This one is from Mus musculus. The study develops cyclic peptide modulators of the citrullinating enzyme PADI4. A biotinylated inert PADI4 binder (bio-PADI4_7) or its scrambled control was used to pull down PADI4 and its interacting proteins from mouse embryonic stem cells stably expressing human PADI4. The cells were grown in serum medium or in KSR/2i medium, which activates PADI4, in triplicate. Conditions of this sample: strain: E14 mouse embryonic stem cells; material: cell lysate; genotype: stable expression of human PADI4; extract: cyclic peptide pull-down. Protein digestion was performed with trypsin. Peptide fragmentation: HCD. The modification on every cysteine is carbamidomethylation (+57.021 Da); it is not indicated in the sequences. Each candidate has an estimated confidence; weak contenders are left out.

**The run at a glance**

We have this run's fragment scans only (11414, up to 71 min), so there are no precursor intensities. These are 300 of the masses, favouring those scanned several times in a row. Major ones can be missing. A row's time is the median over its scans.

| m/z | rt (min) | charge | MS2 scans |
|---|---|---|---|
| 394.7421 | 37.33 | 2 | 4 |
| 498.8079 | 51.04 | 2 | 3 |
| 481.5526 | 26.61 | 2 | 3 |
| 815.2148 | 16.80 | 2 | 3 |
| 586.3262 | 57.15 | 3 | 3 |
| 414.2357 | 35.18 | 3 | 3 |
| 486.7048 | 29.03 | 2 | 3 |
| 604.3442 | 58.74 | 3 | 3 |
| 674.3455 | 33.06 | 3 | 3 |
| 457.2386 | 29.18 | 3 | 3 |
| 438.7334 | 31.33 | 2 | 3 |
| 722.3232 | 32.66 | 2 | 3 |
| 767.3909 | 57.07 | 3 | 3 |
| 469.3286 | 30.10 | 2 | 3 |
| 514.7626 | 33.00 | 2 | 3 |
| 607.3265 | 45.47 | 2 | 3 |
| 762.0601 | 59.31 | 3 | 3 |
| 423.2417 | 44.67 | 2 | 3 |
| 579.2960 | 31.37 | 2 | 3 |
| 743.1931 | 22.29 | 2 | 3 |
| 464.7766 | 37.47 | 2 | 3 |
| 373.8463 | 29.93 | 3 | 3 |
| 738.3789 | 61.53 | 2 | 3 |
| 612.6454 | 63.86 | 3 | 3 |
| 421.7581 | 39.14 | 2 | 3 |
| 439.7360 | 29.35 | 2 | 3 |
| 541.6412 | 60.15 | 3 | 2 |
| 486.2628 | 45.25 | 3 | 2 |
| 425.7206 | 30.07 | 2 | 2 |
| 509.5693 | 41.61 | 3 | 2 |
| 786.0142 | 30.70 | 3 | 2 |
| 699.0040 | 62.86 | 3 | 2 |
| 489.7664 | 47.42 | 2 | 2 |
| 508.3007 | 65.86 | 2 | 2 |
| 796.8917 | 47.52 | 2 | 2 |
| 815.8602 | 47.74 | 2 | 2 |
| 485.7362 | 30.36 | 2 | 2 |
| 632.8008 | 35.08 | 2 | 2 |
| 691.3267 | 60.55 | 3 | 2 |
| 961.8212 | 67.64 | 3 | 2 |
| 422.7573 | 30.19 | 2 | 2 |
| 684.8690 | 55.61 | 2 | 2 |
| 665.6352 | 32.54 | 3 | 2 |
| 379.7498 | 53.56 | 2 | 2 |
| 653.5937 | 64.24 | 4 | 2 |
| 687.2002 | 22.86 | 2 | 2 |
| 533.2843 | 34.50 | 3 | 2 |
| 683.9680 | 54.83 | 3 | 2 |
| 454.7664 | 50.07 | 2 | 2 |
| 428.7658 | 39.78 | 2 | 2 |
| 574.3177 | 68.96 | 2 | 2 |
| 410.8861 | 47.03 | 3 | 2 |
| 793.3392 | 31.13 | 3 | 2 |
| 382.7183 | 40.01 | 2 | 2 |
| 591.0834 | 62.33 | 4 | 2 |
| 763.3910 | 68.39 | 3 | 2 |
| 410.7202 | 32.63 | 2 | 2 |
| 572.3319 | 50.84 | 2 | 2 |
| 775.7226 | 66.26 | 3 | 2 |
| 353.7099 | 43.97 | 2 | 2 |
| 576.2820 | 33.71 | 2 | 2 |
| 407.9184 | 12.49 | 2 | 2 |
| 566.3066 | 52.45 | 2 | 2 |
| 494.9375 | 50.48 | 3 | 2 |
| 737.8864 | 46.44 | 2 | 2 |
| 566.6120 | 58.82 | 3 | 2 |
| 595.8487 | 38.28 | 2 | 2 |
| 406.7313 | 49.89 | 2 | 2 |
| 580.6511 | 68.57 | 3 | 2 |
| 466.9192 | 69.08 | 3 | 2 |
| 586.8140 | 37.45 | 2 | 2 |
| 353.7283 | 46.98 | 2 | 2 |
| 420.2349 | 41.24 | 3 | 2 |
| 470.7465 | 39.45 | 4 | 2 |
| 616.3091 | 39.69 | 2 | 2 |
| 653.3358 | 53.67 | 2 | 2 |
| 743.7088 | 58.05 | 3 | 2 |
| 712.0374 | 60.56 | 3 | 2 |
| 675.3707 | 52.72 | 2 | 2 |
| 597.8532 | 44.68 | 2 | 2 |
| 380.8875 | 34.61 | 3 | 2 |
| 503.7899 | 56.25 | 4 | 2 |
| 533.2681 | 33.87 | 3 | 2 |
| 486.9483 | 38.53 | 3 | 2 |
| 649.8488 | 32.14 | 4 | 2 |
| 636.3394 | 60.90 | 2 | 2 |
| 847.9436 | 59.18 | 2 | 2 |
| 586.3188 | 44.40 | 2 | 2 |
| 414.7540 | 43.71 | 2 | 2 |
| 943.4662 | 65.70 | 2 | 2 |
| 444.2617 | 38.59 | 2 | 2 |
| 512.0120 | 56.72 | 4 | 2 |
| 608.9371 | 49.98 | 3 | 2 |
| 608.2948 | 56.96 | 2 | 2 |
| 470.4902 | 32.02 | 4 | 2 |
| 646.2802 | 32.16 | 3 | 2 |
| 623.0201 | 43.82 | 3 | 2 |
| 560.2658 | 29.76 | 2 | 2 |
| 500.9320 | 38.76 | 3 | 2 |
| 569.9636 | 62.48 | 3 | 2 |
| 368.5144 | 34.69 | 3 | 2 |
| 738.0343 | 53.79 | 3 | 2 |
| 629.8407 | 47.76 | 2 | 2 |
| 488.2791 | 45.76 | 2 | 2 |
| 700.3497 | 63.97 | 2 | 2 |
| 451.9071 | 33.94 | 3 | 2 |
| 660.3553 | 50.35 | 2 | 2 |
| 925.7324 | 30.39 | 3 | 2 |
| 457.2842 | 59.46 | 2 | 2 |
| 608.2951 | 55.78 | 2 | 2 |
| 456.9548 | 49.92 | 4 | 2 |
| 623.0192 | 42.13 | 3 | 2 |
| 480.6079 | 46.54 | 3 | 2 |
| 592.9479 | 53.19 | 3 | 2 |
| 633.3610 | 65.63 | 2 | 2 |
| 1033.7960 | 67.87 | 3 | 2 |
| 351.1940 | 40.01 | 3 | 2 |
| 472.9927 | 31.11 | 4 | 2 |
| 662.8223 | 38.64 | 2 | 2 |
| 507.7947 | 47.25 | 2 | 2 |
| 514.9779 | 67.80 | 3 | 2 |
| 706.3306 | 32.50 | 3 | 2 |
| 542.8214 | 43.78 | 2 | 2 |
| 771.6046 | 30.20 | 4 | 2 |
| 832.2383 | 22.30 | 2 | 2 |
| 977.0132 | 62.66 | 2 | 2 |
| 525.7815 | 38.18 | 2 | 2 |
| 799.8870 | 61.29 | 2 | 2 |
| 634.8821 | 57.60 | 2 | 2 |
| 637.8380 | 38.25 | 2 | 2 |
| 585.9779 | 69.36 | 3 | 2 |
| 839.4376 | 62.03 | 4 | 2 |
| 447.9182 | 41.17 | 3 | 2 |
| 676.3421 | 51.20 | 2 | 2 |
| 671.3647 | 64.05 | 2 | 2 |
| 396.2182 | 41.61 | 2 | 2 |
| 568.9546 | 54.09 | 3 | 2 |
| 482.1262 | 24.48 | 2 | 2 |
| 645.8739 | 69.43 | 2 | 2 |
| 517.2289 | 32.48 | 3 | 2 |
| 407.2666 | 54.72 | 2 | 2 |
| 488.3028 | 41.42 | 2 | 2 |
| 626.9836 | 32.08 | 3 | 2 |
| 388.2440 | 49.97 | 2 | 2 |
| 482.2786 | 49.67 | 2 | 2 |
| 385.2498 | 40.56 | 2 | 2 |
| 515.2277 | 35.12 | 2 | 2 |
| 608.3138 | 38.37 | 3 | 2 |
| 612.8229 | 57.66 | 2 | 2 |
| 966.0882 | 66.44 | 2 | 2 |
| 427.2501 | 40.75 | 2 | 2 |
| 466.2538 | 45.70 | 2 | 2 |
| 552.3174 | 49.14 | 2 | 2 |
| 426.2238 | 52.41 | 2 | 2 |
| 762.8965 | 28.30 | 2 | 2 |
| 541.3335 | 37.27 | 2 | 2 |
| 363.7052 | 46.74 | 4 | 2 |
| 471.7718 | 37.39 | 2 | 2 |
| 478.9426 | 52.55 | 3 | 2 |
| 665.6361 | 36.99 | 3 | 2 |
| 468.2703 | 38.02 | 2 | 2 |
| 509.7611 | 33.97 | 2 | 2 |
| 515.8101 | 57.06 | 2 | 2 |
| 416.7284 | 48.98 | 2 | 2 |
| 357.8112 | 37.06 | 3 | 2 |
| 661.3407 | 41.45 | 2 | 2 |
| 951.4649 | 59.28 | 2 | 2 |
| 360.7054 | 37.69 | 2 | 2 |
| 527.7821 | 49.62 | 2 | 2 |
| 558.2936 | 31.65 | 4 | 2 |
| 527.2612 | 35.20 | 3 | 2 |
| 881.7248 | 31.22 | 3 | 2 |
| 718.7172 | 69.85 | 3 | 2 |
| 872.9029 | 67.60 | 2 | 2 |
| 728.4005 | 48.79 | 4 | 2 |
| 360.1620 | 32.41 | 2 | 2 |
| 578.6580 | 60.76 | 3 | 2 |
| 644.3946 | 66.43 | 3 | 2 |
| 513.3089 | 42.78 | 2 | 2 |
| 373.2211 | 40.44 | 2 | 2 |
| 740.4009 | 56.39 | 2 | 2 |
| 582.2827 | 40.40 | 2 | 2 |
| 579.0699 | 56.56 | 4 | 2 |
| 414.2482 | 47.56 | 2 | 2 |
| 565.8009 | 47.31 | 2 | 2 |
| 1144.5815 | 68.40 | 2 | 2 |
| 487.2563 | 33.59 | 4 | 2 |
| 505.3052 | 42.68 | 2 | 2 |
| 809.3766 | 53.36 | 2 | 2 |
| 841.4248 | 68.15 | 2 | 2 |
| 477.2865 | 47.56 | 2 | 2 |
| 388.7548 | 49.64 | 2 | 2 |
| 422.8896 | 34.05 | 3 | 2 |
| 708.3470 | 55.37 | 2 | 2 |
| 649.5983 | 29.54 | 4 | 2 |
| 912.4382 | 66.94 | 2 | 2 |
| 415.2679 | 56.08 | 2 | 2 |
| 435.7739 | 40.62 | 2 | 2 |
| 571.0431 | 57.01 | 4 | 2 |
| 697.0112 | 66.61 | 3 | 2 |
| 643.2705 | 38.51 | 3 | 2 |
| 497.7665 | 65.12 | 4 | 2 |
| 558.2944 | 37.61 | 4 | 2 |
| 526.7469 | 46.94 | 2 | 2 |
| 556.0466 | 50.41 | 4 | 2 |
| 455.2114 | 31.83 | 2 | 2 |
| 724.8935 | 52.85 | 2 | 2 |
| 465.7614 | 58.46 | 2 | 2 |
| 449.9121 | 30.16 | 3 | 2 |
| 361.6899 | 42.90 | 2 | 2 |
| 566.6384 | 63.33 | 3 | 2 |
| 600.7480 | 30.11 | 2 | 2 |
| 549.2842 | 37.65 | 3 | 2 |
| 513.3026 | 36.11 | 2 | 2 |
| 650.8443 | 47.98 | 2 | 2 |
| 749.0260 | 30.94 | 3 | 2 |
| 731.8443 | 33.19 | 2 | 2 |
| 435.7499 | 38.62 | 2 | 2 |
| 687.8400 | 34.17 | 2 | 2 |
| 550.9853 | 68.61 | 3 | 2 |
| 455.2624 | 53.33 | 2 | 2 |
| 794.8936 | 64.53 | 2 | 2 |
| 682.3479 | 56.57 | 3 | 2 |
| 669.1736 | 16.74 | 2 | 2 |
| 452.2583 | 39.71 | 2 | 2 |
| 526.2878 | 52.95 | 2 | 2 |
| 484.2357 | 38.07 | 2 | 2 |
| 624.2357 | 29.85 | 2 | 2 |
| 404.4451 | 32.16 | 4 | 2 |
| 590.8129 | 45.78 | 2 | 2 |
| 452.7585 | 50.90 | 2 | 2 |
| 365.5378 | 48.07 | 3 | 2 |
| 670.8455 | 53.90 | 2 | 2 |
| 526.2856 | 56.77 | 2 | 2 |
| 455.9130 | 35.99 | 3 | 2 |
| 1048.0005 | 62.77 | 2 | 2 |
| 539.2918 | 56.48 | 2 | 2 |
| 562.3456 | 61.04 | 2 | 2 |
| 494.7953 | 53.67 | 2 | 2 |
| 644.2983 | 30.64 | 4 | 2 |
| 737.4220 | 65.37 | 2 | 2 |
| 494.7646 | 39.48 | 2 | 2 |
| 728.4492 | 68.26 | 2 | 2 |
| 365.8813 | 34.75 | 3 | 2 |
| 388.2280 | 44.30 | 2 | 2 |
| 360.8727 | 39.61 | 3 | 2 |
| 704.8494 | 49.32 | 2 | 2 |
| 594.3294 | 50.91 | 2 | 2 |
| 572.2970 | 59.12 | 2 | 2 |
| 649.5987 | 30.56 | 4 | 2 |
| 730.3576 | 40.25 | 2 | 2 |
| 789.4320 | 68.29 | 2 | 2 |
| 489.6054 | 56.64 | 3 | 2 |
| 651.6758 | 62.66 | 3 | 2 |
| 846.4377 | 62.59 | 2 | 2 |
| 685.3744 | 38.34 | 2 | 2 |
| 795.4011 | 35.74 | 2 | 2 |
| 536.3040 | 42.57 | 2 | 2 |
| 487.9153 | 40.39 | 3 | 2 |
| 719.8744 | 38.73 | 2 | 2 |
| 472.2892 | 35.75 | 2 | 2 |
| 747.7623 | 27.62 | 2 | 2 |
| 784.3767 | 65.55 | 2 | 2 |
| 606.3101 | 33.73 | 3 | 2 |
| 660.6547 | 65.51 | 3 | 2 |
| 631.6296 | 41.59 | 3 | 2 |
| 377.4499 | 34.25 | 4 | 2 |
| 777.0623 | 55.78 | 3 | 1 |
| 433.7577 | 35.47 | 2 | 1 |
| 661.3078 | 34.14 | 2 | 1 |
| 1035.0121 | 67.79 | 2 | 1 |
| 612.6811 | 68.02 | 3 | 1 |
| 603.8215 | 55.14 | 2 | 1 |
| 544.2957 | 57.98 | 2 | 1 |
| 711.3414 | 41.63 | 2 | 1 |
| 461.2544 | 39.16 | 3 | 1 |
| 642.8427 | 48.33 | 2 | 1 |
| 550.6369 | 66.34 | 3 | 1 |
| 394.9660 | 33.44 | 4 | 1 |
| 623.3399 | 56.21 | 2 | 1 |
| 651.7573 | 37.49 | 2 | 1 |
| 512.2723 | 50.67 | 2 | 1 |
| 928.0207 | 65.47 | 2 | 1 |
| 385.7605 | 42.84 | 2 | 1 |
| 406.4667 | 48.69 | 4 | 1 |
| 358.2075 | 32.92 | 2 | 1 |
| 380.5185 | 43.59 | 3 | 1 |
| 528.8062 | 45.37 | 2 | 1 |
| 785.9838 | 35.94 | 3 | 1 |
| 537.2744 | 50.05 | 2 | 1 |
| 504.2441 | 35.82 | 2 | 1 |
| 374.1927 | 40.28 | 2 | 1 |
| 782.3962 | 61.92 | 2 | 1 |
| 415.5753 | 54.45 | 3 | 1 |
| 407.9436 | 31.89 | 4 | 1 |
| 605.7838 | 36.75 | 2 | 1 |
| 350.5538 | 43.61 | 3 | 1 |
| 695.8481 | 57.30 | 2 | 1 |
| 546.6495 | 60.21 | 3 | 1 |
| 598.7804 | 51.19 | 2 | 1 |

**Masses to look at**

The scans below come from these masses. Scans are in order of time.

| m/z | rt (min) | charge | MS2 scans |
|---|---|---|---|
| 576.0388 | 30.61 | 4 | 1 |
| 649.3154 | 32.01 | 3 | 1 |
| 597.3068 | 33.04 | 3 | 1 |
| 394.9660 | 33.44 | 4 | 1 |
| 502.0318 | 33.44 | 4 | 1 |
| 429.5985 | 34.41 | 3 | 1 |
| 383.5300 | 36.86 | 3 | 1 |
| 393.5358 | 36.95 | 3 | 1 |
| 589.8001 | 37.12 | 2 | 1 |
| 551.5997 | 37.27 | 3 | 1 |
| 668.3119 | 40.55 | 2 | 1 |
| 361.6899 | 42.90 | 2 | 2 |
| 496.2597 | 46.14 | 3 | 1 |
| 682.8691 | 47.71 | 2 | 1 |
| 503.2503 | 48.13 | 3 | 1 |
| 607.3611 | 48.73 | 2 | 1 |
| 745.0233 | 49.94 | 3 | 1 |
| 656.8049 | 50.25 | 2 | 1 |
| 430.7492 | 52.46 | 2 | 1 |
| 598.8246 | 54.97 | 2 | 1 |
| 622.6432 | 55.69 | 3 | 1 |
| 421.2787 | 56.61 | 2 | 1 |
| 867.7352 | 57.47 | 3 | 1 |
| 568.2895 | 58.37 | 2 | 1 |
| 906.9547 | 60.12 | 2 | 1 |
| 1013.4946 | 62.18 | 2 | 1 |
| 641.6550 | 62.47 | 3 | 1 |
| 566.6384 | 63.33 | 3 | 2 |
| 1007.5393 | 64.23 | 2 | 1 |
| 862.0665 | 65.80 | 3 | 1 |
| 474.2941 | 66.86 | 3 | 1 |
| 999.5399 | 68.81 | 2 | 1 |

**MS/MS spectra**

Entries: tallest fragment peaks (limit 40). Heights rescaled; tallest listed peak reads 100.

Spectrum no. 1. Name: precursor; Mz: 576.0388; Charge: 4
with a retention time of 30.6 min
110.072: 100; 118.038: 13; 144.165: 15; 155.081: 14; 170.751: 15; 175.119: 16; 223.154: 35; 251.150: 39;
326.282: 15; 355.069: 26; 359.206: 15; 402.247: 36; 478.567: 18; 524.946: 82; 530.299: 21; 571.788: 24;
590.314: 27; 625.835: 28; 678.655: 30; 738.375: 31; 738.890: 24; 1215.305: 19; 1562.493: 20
Identified fragments:
175.12 y1 +R
402.25 y3 +VQ
530.30 y4 +Q
251.15 b2 +HL
223.15 a2
571.79 precursor-NH3(4+)
110.07 H immonium
Match: HLQEAEDRQEPTLSHQVQR (60%)

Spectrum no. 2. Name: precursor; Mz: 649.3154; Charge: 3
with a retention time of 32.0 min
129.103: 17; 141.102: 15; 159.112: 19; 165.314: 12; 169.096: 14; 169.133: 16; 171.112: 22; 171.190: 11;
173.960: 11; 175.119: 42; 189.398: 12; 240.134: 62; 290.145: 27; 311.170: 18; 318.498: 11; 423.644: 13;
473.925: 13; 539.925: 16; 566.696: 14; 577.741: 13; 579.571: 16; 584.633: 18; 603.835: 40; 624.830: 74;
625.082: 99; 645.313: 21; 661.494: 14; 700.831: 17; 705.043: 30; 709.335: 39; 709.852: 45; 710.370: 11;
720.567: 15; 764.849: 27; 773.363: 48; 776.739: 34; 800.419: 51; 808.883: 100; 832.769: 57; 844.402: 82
Identified fragments:
175.12 y1 +R
290.15 y2 +D
709.34 y11(2+)
773.36 y12(2+) +Q
808.88 y13(2+) +A
844.40 y14(2+) +A
764.85 y12-NH3(2+)
240.13 b3-H2O
311.17 b4-H2O
Match: ASVAAQQQEETQRVEDR isolated at M+1 (90%)

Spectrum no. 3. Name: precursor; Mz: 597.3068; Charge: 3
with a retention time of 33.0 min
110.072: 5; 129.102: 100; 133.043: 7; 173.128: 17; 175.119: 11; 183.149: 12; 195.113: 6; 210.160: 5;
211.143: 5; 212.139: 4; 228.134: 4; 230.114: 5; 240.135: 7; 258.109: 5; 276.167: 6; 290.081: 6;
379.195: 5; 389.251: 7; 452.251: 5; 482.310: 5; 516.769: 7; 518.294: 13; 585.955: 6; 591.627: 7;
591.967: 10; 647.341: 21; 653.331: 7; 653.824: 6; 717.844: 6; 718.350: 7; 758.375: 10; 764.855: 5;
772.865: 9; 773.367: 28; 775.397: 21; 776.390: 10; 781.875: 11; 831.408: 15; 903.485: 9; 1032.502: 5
Identified fragments:
175.12 y1 +R
276.17 y2 +T
389.25 y3 +L
518.29 y4 +E
647.34 y5 +E
775.40 y6 +Q
903.49 y7 +K
452.25 y7(2+)
516.77 y8(2+) +E
653.33 y10(2+) +LC
717.84 y11(2+) +E
781.88 y12(2+) +Q
831.41 y13(2+) +V
758.38 b6
379.20 y6-H2O(2+)
772.87 y12-H2O(2+)
773.37 y12-NH3(2+)
210.16 b2-H2O
211.14 b2-NH3
591.63 precursor-NH3(3+)
228.13 VQ internal
230.11 QE-CO internal
258.11 QE internal
290.08 CE internal
133.04 C(cam) immonium
591.97 precursor-NH3(3+) iso1
718.35 y11(2+) iso1
Match: KVQELCEKQEELTR (99%)

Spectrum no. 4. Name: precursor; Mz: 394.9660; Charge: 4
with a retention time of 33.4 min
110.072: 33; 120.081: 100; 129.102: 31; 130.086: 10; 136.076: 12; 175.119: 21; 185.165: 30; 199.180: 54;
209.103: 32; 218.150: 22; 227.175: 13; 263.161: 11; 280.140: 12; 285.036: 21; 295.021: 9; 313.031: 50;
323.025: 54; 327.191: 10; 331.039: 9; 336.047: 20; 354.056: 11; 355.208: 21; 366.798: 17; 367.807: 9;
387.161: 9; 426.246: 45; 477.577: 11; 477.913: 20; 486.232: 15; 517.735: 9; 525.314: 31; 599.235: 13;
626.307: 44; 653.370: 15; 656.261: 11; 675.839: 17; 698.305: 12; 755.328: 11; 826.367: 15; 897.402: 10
Identified fragments:
218.15 y2 +AK
355.21 y3 +H
426.25 y4 +A
525.31 y5 +V
263.16 y5(2+)
653.37 y7 +GA
327.19 y7(2+)
626.31 y12(2+)
675.84 y13(2+) +V
227.18 b2 +IL
129.10 y1-H2O
130.09 y1-NH3
199.18 a2
280.14 AHA internal
387.16 DRD internal
486.23 VDRD internal
110.07 H immonium
Match: ILVDRDPDGAVAHAK (99%)

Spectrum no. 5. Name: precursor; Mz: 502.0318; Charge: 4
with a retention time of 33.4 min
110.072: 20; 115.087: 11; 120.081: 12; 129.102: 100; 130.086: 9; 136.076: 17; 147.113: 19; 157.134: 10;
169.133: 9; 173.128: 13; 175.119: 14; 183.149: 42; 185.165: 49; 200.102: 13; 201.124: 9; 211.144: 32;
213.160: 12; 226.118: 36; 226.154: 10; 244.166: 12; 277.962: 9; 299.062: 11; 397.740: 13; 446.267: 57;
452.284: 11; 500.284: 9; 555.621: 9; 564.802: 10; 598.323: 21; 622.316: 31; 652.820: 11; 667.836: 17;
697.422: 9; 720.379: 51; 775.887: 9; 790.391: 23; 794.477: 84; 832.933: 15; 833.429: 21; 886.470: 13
Identified fragments:
147.11 y1 +K
244.17 y2 +P
886.47 y7
500.28 y8(2+) +I
564.80 y9(2+) +E
622.32 y10(2+) +D
720.38 y12(2+) +PV
832.93 y14(2+) +PQ
555.62 y14(3+)
598.32 y15(3+) +K
213.16 b2 +IV
129.10 y1-H2O
130.09 y1-NH3
226.15 y2-H2O
775.89 y13-NH3(2+)
211.14 b4-NH3(2+)
185.17 a2
833.43 y14(2+) iso1
Match: IVKPQPVDEINEKDRPK (99%)

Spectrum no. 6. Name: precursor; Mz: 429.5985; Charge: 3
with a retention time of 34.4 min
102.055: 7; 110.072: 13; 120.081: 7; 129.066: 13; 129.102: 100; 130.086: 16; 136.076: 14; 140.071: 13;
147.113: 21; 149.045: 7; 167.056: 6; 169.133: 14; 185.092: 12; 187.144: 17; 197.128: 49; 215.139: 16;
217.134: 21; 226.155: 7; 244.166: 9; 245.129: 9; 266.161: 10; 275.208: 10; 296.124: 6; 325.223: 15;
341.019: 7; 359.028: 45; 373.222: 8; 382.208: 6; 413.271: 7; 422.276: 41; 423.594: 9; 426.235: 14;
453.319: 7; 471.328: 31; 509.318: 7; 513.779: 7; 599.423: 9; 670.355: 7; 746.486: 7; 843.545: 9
Identified fragments:
147.11 y1 +K
275.21 y2 +K
471.33 y4 +PV
599.42 y5 +K
746.49 y6 +F
843.55 y7 +P
422.28 y7(2+)
129.10 y1-H2O
130.09 y1-NH3
453.32 y4-H2O
426.24 b4-H2O
670.36 b6-H2O
423.59 precursor-H2O(3+)
325.22 KPV internal
373.22 PFK internal
120.08 F immonium
Match: QTTLPFKPVKK (99%)

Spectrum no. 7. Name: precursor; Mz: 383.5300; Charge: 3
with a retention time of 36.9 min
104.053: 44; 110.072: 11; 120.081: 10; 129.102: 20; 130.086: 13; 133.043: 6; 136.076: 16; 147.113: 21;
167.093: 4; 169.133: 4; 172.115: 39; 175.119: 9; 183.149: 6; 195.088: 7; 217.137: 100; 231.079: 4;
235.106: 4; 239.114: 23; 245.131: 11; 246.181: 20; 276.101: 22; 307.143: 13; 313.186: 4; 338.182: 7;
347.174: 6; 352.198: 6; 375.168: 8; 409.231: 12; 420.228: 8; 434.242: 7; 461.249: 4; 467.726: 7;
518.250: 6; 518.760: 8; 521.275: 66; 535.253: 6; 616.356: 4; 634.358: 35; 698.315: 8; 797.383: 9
Identified fragments:
147.11 y1 +K
307.14 y2 +C
420.23 y3 +L
535.25 y4 +D
698.32 y5 +Y
797.38 y6 +V
467.73 y7(2+) +H
518.25 y8(2+) +T
352.20 b3 +LTH
129.10 y1-H2O
130.09 y1-NH3
110.07 H immonium
133.04 C(cam) immonium
136.08 Y immonium
Match: LTHVYDLCK (99%)

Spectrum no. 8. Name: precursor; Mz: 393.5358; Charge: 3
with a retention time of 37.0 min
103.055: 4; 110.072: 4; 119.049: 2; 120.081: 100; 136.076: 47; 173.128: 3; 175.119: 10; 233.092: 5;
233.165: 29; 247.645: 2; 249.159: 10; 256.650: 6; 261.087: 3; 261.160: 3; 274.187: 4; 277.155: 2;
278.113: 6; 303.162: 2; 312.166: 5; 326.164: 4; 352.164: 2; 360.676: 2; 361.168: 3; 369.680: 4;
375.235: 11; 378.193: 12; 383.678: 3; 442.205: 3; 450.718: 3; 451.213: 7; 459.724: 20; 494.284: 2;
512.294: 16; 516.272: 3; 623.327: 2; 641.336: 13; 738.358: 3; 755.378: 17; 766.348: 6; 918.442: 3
Identified fragments:
175.12 y1 +R
274.19 y2 +V
375.24 y3 +T
512.29 y4 +H
256.65 y4(2+)
641.34 y5 +E
755.38 y6 +N
378.19 y6(2+)
918.44 y7 +Y
459.72 y7(2+)
516.27 y8(2+) +L
261.16 b2 +FL
494.28 y4-H2O
247.65 y4-H2O(2+)
623.33 y5-H2O
312.17 y5-H2O(2+)
738.36 y6-NH3
369.68 y6-NH3(2+)
450.72 y7-H2O(2+)
451.21 y7-NH3(2+)
233.17 a2
249.16 LY-CO internal
277.16 LY internal
278.11 YN internal
110.07 H immonium
120.08 F immonium
136.08 Y immonium
Match: FLYNEHTVR (99%)

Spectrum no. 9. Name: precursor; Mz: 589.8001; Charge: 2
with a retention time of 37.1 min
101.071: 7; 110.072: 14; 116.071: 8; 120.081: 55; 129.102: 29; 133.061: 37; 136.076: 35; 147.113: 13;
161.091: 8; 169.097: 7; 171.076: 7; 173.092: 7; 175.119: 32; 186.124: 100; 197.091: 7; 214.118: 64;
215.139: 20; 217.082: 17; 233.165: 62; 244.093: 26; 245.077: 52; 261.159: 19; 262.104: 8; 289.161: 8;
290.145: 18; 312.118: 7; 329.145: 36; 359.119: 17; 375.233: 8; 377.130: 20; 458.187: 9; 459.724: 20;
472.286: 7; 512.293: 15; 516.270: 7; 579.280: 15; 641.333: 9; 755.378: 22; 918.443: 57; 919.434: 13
The same neutral mass as scan 8, in a different charge state and at about the same time. Shared peaks include scan 8's y1, y3, y4, y5, y6, y7, y7(2+) and y8(2+).
Identified fragments:
175.12 y1 +R
375.23 y3 +TV
512.29 y4 +H
641.33 y5 +E
755.38 y6 +N
918.44 y7 +Y
459.72 y7(2+)
516.27 y8(2+) +L
261.16 b2 +FL
233.17 a2
110.07 H immonium
120.08 F immonium
136.08 Y immonium
Match: FLYNEHTVR (99%)

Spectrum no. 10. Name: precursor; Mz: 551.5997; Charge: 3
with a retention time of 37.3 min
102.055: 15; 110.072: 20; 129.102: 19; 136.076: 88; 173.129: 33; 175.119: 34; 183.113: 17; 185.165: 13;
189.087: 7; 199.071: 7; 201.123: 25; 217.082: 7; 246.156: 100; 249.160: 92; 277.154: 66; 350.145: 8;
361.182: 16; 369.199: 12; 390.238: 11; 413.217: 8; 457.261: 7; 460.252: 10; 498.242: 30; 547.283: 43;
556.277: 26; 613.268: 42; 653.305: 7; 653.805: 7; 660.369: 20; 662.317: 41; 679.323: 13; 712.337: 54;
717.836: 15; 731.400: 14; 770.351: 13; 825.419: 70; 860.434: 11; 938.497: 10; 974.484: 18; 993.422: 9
Identified fragments:
175.12 y1 +R
246.16 y2 +A
361.18 y3 +D
460.25 y4 +V
547.28 y5 +S
660.37 y6 +L
731.40 y7 +A
860.43 y8 +E
974.48 y9 +N
556.28 y10(2+) +H
662.32 y12(2+) +PD
770.35 y14(2+) +SE
201.12 b2 +LS
993.42 b9
653.31 y12-H2O(2+)
653.81 y12-NH3(2+)
717.84 y13-H2O(2+)
183.11 b2-H2O
173.13 a2
189.09 SE-CO internal
199.07 SE-H2O internal
217.08 SE internal
350.15 PDH internal
102.06 E immonium
110.07 H immonium
Match: LSEPDHNEALSVDAR (99%)

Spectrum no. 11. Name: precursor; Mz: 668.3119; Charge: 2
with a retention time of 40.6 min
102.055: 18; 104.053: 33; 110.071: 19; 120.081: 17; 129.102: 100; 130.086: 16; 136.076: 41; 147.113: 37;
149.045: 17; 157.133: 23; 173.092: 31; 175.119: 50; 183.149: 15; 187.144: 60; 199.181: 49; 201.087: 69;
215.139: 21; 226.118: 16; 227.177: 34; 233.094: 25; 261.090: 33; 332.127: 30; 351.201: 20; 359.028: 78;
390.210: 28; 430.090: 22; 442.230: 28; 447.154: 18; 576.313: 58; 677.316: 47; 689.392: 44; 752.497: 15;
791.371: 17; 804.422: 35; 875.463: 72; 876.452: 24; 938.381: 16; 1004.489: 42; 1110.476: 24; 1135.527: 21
Identified fragments:
175.12 y1 +R
390.21 y4 +GAS
576.31 y6 +SV
689.39 y7 +I
804.42 y8 +D
875.46 y9 +A
1004.49 y10 +E
1135.53 y11 +M
201.09 b2 +AE
332.13 b3 +M
173.09 a2
447.15 MEAD internal
102.06 E immonium
104.05 M immonium
Match: AEMEADISVGASR (99%)

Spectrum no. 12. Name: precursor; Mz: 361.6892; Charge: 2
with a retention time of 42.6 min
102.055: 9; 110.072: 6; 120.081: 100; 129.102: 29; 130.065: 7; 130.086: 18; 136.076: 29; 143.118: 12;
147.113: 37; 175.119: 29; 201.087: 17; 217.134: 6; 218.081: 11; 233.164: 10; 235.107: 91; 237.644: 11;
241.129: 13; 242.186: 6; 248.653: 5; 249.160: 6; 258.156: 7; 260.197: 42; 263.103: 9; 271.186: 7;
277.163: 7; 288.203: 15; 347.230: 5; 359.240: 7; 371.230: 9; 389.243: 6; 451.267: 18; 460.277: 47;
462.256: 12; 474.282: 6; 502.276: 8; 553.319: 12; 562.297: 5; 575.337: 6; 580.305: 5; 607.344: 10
Identified fragments: no assignments
Match: none found

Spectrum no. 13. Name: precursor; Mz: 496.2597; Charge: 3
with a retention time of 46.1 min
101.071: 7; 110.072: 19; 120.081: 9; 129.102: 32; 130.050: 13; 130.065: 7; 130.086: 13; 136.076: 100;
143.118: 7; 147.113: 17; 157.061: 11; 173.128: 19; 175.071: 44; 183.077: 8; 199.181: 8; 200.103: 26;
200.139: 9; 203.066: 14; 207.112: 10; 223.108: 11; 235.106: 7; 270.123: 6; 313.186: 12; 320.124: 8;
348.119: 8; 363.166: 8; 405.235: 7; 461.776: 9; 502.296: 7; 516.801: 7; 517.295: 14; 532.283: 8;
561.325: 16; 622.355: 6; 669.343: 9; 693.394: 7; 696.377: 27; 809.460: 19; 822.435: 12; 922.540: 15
Identified fragments:
147.11 y1 +K
502.30 y4 +QNL
696.38 y6 +GH
809.46 y7 +L
405.24 y7(2+)
922.54 y8 +L
461.78 y8(2+)
561.33 y10(2+) +AQ
203.07 b2 +DS
129.10 y1-H2O
130.09 y1-NH3
517.30 y9-NH3(2+)
348.12 b3-H2O
175.07 a2
200.10 AQ internal
207.11 YA-CO internal
235.11 YA internal
313.19 AQL internal
363.17 YAQ internal
101.07 Q immonium
110.07 H immonium
136.08 Y immonium
Match: DSYAQLLGHQNLK (99%)

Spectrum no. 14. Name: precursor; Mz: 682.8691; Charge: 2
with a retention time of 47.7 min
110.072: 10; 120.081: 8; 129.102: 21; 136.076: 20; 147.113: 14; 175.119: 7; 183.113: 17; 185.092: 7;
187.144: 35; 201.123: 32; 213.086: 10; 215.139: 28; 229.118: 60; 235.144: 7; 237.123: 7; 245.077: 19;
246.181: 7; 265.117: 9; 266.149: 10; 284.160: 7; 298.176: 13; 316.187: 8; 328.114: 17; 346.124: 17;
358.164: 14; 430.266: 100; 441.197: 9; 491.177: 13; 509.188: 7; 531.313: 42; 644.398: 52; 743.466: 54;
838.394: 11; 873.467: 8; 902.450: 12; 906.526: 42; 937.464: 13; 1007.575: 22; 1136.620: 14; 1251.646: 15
Identified fragments:
147.11 y1 +K
246.18 y2 +V
430.27 y4 +PS
531.31 y5 +T
644.40 y6 +L
743.47 y7 +V
906.53 y8 +Y
1007.58 y9 +T
1136.62 y10 +E
1251.65 y11 +D
229.12 b2 +ID
358.16 b3 +E
129.10 y1-H2O
316.19 y3-NH3
441.20 b4-H2O
201.12 a2
185.09 PS internal
187.14 LT-CO internal
215.14 LT internal
237.12 TY-CO internal
245.08 DE internal
265.12 TY internal
266.15 PSV-H2O internal
284.16 PSV internal
328.11 DET-H2O internal
346.12 DET internal
509.19 DETY internal
136.08 Y immonium
Match: IDETYVLTPSVK (99%)

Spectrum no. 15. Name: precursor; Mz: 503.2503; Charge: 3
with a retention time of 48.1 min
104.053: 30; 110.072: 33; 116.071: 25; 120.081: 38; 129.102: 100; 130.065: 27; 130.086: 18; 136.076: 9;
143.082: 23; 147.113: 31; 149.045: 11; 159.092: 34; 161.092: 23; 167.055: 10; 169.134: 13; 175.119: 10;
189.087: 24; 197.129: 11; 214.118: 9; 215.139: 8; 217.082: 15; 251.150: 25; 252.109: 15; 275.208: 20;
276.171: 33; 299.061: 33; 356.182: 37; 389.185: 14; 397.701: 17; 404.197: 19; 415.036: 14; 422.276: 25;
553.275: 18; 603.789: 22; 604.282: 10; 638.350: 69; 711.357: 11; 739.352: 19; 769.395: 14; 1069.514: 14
Identified fragments:
147.11 y1 +K
275.21 y2 +K
422.28 y3 +F
638.35 y5 +SE
769.40 y6 +M
1069.51 y8 +NW
603.79 y9(2+) +H
189.09 b2 +ST
553.28 b5 +LHN
739.35 b6 +W
129.10 y1-H2O
130.09 y1-NH3
161.09 a2
711.36 a6
197.13 TL-H2O internal
215.14 TL internal
217.08 SE internal
251.15 LH internal
252.11 HN internal
276.17 FK internal
104.05 M immonium
110.07 H immonium
120.08 F immonium
159.09 W immonium
Match: STLHNWMSEFKK (99%)

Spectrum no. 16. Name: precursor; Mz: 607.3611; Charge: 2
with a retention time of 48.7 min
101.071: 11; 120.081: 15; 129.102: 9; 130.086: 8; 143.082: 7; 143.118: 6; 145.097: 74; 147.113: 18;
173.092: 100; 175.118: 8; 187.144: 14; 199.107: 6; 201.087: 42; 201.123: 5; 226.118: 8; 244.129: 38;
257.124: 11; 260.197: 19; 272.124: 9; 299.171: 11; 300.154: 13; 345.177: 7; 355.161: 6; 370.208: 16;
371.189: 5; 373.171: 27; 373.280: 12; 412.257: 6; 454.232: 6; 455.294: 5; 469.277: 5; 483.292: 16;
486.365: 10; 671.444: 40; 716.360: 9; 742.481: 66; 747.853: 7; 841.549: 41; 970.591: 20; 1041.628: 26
Identified fragments:
147.11 y1 +K
260.20 y2 +I
373.28 y3 +I
486.37 y4 +L
671.44 y6 +GQ
742.48 y7 +A
841.55 y8 +V
970.59 y9 +E
1041.63 y10 +A
173.09 b2 +TA
244.13 b3 +A
373.17 b4 +E
129.10 y1-H2O
130.09 y1-NH3
226.12 b3-H2O
355.16 b4-H2O
454.23 b5-H2O
145.10 a2
345.18 a4
143.08 AA internal
201.09 AE internal
257.12 AGQ internal
272.12 AAE internal
299.17 GQL internal
300.15 AEV internal
370.21 AGQL internal
371.19 AAEV internal
412.26 GQLI internal
101.07 Q immonium
Match: TAAEVAGQLIIK (99%)

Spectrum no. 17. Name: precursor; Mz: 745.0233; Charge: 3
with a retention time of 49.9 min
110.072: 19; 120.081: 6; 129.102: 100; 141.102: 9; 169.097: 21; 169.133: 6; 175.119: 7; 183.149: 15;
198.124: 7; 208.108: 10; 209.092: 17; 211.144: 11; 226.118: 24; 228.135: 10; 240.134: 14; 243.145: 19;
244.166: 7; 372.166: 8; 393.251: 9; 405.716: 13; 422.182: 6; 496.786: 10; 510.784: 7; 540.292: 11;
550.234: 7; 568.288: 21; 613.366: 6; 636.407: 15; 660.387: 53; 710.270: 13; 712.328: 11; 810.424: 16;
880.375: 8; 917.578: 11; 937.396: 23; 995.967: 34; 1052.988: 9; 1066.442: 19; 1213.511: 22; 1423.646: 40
Identified fragments:
175.12 y1 +R
422.18 y3 +SC
710.27 y5 +CQ
880.38 y7 +GL
937.40 y8 +G
1066.44 y9 +E
1213.51 y10 +F
1423.65 y12 +PL
712.33 y12(2+)
995.97 y17(2+)
1052.99 y18(2+) +N
243.15 b2 +KN
810.42 b7
405.72 b7(2+)
510.78 b9(2+) +PL
226.12 b2-NH3
183.15 PL-CO internal
211.14 PL internal
228.14 GGL internal
372.17 SFH internal
568.29 PVSFH internal
110.07 H immonium
120.08 F immonium
Match: KNPVSFHPLFEGGLCQSCR (99%)

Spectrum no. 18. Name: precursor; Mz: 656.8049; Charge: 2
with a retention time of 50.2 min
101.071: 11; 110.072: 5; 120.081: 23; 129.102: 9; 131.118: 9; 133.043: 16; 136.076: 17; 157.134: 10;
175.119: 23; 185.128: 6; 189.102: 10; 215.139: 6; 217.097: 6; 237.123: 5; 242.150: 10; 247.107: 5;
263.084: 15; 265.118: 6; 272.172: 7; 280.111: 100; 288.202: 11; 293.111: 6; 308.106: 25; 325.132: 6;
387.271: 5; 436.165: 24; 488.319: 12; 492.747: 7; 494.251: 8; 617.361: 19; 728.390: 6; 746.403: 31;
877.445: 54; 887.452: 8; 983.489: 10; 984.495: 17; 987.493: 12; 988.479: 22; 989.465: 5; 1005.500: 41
Identified fragments:
175.12 y1 +R
288.20 y2 +L
387.27 y3 +V
488.32 y4 +T
617.36 y5 +E
746.40 y6 +E
877.45 y7 +M
1005.50 y8 +Q
308.11 b2 +CF
436.17 b3 +Q
728.39 y6-H2O
987.49 y8-H2O
988.48 y8-NH3
494.25 y8-H2O(2+)
133.04 a1
280.11 a2
101.07 Q immonium
120.08 F immonium
Match: CFQMEETVLR (99%)

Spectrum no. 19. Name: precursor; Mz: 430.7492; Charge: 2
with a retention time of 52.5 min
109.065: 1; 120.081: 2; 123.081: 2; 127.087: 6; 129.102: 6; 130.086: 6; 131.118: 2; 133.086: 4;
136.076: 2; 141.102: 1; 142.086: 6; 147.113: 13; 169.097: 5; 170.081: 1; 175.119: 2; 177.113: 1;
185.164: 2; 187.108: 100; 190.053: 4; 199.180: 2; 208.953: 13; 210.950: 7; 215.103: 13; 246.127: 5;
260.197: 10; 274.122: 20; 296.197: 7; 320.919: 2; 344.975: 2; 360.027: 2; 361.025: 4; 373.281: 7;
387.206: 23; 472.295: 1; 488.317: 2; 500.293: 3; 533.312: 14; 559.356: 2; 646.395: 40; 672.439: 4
Identified fragments:
147.11 y1 +K
260.20 y2 +I
373.28 y3 +L
533.31 y4 +C
646.40 y5 +L
215.10 b2 +DV
129.10 y1-H2O
130.09 y1-NH3
187.11 a2
246.13 LC-CO internal
274.12 LC internal
387.21 LCL internal
500.29 LCLI internal
Match: DVLCLIK (99%)

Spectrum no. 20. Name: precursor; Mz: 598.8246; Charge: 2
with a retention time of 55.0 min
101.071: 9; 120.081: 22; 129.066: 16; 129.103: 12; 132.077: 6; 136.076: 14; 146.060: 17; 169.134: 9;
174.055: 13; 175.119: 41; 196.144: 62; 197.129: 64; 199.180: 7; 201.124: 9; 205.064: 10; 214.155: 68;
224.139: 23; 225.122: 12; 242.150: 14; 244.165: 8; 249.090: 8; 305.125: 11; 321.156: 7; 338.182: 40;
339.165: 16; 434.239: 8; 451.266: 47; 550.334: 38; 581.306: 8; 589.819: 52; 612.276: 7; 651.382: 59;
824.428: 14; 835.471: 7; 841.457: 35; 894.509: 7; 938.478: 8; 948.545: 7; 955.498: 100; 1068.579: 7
Identified fragments:
175.12 y1 +R
451.27 y3 +YL
835.47 y7
948.55 y8 +L
249.09 b2 +TM[+15.9949]
434.24 y3-NH3
589.82 precursor-H2O(2+)
136.08 Y immonium
Match: TM[+15.9949]LAVVDYLR (45%)

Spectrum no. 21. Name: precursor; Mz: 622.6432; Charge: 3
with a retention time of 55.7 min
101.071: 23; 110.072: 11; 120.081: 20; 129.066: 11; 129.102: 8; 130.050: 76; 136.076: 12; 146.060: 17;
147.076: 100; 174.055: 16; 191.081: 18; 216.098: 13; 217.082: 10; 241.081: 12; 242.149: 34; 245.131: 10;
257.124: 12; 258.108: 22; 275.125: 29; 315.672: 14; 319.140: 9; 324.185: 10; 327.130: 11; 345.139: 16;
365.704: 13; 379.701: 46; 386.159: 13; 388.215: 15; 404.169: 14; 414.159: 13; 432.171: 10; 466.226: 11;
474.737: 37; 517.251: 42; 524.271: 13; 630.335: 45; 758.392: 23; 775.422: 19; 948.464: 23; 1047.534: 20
Identified fragments:
147.08 y1 +Q
275.13 b2 +HH
404.17 b3 +E
517.25 b4 +I
630.34 b5 +L
315.67 b5(2+)
758.39 b6 +Q
379.70 b6(2+)
948.46 b7 +W[+3.9949]
474.74 b7(2+)
1047.53 b8 +V
524.27 b8(2+)
129.07 y1-H2O
130.05 y1-NH3
257.12 y2-H2O
258.11 y2-NH3
345.14 y3-NH3
386.16 b3-H2O
466.23 b7-NH3(2+)
216.10 SQ internal
217.08 TD internal
242.15 LQ internal
319.14 QW[+3.9949] internal
432.17 QTDS internal
101.07 Q immonium
110.07 H immonium
Match: HHEILQW[+3.9949]VLQTDSQQ (90%)

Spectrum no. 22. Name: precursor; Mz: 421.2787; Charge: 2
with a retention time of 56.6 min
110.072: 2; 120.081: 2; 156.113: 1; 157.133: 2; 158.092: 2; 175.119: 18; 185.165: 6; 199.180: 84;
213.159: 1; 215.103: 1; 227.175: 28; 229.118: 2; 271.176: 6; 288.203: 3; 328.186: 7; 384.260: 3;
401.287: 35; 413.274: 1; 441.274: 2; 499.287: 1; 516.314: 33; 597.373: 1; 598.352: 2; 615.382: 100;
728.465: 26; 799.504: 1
Identified fragments:
175.12 y1 +R
288.20 y2 +I
401.29 y3 +L
516.31 y4 +D
615.38 y5 +V
728.47 y6 +L
227.18 b2 +LL
441.27 b4 +VD
158.09 y1-NH3
271.18 y2-NH3
384.26 y3-NH3
499.29 y4-NH3
597.37 y5-H2O
598.35 y5-NH3
199.18 a2
413.27 a4
185.17 LV-CO internal
213.16 LV internal
215.10 VD internal
229.12 DL internal
328.19 LVD internal
Match: LLVDLIR (95%)

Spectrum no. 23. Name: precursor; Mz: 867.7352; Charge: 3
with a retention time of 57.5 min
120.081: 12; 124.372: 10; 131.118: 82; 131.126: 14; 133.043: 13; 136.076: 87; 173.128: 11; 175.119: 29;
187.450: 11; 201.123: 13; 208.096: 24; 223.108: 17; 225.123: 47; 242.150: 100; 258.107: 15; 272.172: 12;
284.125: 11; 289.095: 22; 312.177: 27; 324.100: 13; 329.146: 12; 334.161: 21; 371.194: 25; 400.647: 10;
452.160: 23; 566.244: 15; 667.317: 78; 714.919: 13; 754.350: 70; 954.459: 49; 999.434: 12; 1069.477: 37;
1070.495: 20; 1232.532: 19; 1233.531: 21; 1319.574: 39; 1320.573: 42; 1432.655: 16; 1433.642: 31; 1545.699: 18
Identified fragments:
175.12 y1 +R
312.18 y2 +H
667.32 y5 +PEE
334.16 y5(2+)
754.35 y6 +S
954.46 y8 +SL
1069.48 y9 +D
1232.53 y10 +Y
1319.57 y11 +S
1432.66 y12 +L
242.15 b2 +LQ
371.19 b3 +E
225.12 b2-NH3
173.13 LS-CO internal
201.12 LS internal
258.11 QE internal
289.10 CQ internal
324.10 YC internal
329.15 QEA internal
452.16 YCQ internal
133.04 C(cam) immonium
136.08 Y immonium
1233.53 y10 iso1
1320.57 y11 iso1
Match: LQEAYCQYLLSYDSLSPEEHR (99%)

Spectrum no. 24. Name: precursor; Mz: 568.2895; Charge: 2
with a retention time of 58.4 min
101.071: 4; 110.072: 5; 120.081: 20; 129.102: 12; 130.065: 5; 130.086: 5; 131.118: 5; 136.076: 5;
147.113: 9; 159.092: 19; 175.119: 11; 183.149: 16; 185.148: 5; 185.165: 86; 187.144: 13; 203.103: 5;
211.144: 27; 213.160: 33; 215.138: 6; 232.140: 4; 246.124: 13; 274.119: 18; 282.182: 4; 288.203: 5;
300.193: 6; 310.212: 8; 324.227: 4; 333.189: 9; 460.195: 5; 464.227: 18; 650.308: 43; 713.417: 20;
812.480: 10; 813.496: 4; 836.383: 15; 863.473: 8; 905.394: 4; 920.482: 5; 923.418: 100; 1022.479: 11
Identified fragments:
175.12 y1 +R
232.14 y2 +G
333.19 y3 +T
464.23 y4 +M
650.31 y5 +W
836.38 y6 +W
923.42 y7 +S
1022.48 y8 +V
213.16 b2 +IV
300.19 b3 +S
282.18 b3-H2O
185.17 a2
246.12 SW-CO internal
274.12 SW internal
460.20 SWW internal
159.09 W immonium
Match: IVSWWMTGR (99%)

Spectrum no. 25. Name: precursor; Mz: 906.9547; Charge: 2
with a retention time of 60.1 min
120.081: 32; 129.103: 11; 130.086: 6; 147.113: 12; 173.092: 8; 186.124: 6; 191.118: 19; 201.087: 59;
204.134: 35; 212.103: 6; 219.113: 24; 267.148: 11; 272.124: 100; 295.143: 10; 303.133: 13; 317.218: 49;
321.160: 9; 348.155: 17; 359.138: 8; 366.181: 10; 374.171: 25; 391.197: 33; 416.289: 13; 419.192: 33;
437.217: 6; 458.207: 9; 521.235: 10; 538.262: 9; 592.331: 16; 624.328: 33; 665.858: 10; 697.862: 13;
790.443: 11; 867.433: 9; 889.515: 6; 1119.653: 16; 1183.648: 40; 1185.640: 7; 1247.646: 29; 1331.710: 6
Identified fragments: no assignments
Match: no peptide assigned

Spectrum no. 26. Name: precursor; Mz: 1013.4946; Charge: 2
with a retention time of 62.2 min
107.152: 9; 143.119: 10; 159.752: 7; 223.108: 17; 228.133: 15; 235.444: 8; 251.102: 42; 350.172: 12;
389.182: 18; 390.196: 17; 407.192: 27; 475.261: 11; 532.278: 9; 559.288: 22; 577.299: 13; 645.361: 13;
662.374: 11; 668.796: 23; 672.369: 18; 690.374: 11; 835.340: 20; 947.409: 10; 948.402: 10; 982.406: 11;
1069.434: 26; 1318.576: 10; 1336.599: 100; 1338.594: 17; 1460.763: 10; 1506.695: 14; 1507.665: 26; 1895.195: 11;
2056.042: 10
Identified fragments:
390.20 y4
835.34 y9
982.41 y10 +F
1069.43 y11 +S
1336.60 y14 +PGL
668.80 y14(2+)
1506.70 y16 +GL
251.10 b2 +SY
350.17 b3 +V
407.19 b4 +G
577.30 b6 +IG
690.37 b7 +L
1318.58 y14-H2O
389.18 b4-H2O
559.29 b6-H2O
672.37 b7-H2O
223.11 a2
228.13 GIG internal
Match: SYVGIGLPGLSFGSEGDGEGK (99%)

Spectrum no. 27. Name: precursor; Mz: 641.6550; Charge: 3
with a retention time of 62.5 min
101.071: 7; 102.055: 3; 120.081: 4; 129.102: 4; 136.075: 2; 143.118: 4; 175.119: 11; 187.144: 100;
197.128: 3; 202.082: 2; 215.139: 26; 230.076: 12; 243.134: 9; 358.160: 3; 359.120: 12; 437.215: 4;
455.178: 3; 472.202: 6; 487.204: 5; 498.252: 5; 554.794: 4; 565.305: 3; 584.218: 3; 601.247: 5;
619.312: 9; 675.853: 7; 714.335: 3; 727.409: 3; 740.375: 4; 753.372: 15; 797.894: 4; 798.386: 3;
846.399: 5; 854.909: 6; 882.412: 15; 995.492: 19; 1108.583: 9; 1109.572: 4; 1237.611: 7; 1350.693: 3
Identified fragments:
175.12 y1 +R
437.22 y3 +FD
565.31 y4 +K
753.37 y6 +GM
882.41 y7 +E
995.49 y8 +I
498.25 y8(2+)
1108.58 y9 +I
554.79 y9(2+)
1237.61 y10 +E
619.31 y10(2+)
1350.69 y11 +L
675.85 y11(2+)
740.38 y12(2+) +E
797.89 y13(2+) +D
854.91 y14(2+) +N
215.14 b2 +TL
846.40 y14-NH3(2+)
197.13 b2-H2O
187.14 a2
202.08 ND-CO internal
230.08 ND internal
243.13 EL internal
358.16 DEL internal
359.12 NDE internal
472.20 LNDE internal
487.20 DELE internal
102.06 E immonium
120.08 F immonium
Match: TLNDELEIIEGMKFDR (99%)

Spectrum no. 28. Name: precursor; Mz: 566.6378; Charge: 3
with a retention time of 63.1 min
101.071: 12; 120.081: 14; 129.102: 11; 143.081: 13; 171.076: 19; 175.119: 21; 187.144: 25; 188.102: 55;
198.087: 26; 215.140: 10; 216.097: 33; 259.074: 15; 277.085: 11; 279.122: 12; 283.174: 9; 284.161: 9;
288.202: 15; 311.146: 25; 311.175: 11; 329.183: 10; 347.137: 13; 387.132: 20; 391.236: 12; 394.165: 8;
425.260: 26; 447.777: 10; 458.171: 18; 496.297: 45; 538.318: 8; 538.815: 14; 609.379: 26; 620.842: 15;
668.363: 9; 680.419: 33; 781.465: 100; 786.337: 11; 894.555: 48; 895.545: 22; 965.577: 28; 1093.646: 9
Identified fragments:
175.12 y1 +R
288.20 y2 +L
425.26 y3 +H
496.30 y4 +A
609.38 y5 +L
680.42 y6 +A
781.47 y7 +T
391.24 y7(2+)
894.56 y8 +I
447.78 y8(2+)
965.58 y9 +A
1093.65 y10 +Q
620.84 y11(2+) +M[+15.9949]
216.10 b2 +NT
329.18 b3 +I
538.32 y10-H2O(2+)
538.82 y10-NH3(2+)
198.09 b2-H2O
786.34 b7-H2O
188.10 a2
187.14 TI-CO internal
215.14 TI internal
259.07 EM[+15.9949]-H2O internal
277.09 EM[+15.9949] internal
347.14 M[+15.9949]QA internal
101.07 Q immonium
Match: NTIEM[+15.9949]QAITALAHLR (99%)

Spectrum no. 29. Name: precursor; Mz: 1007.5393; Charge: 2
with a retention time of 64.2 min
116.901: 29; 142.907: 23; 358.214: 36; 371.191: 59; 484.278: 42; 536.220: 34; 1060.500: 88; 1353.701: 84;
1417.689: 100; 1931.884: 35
Identified fragments:
1060.50 y10
1417.69 y13 +PFI
371.19 b4
484.28 b5 +L
358.21 LPF internal
Match: LAADLLPFIPSM[+15.9949]TPGEVAR (60%)

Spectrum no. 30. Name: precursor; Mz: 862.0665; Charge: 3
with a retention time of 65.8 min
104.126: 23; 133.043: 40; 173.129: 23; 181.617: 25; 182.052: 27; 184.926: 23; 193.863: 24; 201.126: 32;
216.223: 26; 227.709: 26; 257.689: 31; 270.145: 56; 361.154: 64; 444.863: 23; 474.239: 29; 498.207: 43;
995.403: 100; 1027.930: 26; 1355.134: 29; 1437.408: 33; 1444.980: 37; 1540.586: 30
Identified fragments: no assignments
Match: no reliable match

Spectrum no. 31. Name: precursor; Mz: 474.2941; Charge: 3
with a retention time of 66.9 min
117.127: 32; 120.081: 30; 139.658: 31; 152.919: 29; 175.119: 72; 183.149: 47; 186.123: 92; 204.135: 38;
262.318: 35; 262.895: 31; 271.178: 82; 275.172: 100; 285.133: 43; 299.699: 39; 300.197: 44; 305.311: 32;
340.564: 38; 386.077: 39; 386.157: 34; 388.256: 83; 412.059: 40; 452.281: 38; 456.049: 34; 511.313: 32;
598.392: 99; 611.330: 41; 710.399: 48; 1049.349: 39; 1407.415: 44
Identified fragments:
204.14 y2 +GK
275.17 y3 +A
388.26 y4 +L
598.39 y6 +PL
299.70 y6(2+)
611.33 b5
710.40 b6 +V
186.12 a2
285.13 FH internal
120.08 F immonium
Match: NVFHLVLPLLAGK (99%)

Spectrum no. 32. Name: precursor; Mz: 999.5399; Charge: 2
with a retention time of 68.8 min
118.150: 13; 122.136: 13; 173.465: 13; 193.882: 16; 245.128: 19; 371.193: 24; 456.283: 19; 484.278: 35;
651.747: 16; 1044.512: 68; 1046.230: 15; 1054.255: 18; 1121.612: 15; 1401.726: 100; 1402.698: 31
Identified fragments:
1044.51 y10
1401.73 y13 +PFI
371.19 b4
484.28 b5 +L
456.28 a5
245.13 PF internal
Match: LAADLLPFIPSMTPGEVAR (60%)

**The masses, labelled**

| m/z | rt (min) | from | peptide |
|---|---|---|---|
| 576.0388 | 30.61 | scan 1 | HLQEAEDRQEPTLSHQVQR (uncertain) |
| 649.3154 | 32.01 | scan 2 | ASVAAQQQEETQRVEDR isolated at M+1 |
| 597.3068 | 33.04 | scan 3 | KVQELCEKQEELTR |
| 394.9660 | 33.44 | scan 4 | ILVDRDPDGAVAHAK |
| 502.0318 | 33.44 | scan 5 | IVKPQPVDEINEKDRPK |
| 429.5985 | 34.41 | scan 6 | QTTLPFKPVKK |
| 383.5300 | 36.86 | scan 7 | LTHVYDLCK |
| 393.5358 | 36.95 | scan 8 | FLYNEHTVR |
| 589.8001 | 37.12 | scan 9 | FLYNEHTVR |
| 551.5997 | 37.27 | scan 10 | LSEPDHNEALSVDAR |
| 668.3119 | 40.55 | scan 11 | AEMEADISVGASR |
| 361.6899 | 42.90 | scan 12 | unknown |
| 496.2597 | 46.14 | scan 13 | DSYAQLLGHQNLK |
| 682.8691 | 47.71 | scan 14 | IDETYVLTPSVK |
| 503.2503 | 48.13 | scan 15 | STLHNWMSEFKK |
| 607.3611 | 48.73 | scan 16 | TAAEVAGQLIIK |
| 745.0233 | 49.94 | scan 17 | KNPVSFHPLFEGGLCQSCR |
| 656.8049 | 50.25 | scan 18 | CFQMEETVLR |
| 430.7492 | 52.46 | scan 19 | DVLCLIK |
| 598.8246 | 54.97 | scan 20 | TM[+15.9949]LAVVDYLR (only a guess) |
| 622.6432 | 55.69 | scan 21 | HHEILQW[+3.9949]VLQTDSQQ |
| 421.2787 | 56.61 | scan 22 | LLVDLIR |
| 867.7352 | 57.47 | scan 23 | LQEAYCQYLLSYDSLSPEEHR |
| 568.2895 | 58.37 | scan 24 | IVSWWMTGR |
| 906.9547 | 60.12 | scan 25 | unknown |
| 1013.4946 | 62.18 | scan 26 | SYVGIGLPGLSFGSEGDGEGK |
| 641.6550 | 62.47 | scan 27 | TLNDELEIIEGMKFDR |
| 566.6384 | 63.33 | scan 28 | NTIEM[+15.9949]QAITALAHLR |
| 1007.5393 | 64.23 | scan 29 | LAADLLPFIPSM[+15.9949]TPGEVAR (uncertain) |
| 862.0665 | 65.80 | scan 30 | unknown |
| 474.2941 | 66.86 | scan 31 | NVFHLVLPLLAGK |
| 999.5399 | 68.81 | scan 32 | LAADLLPFIPSMTPGEVAR (uncertain) |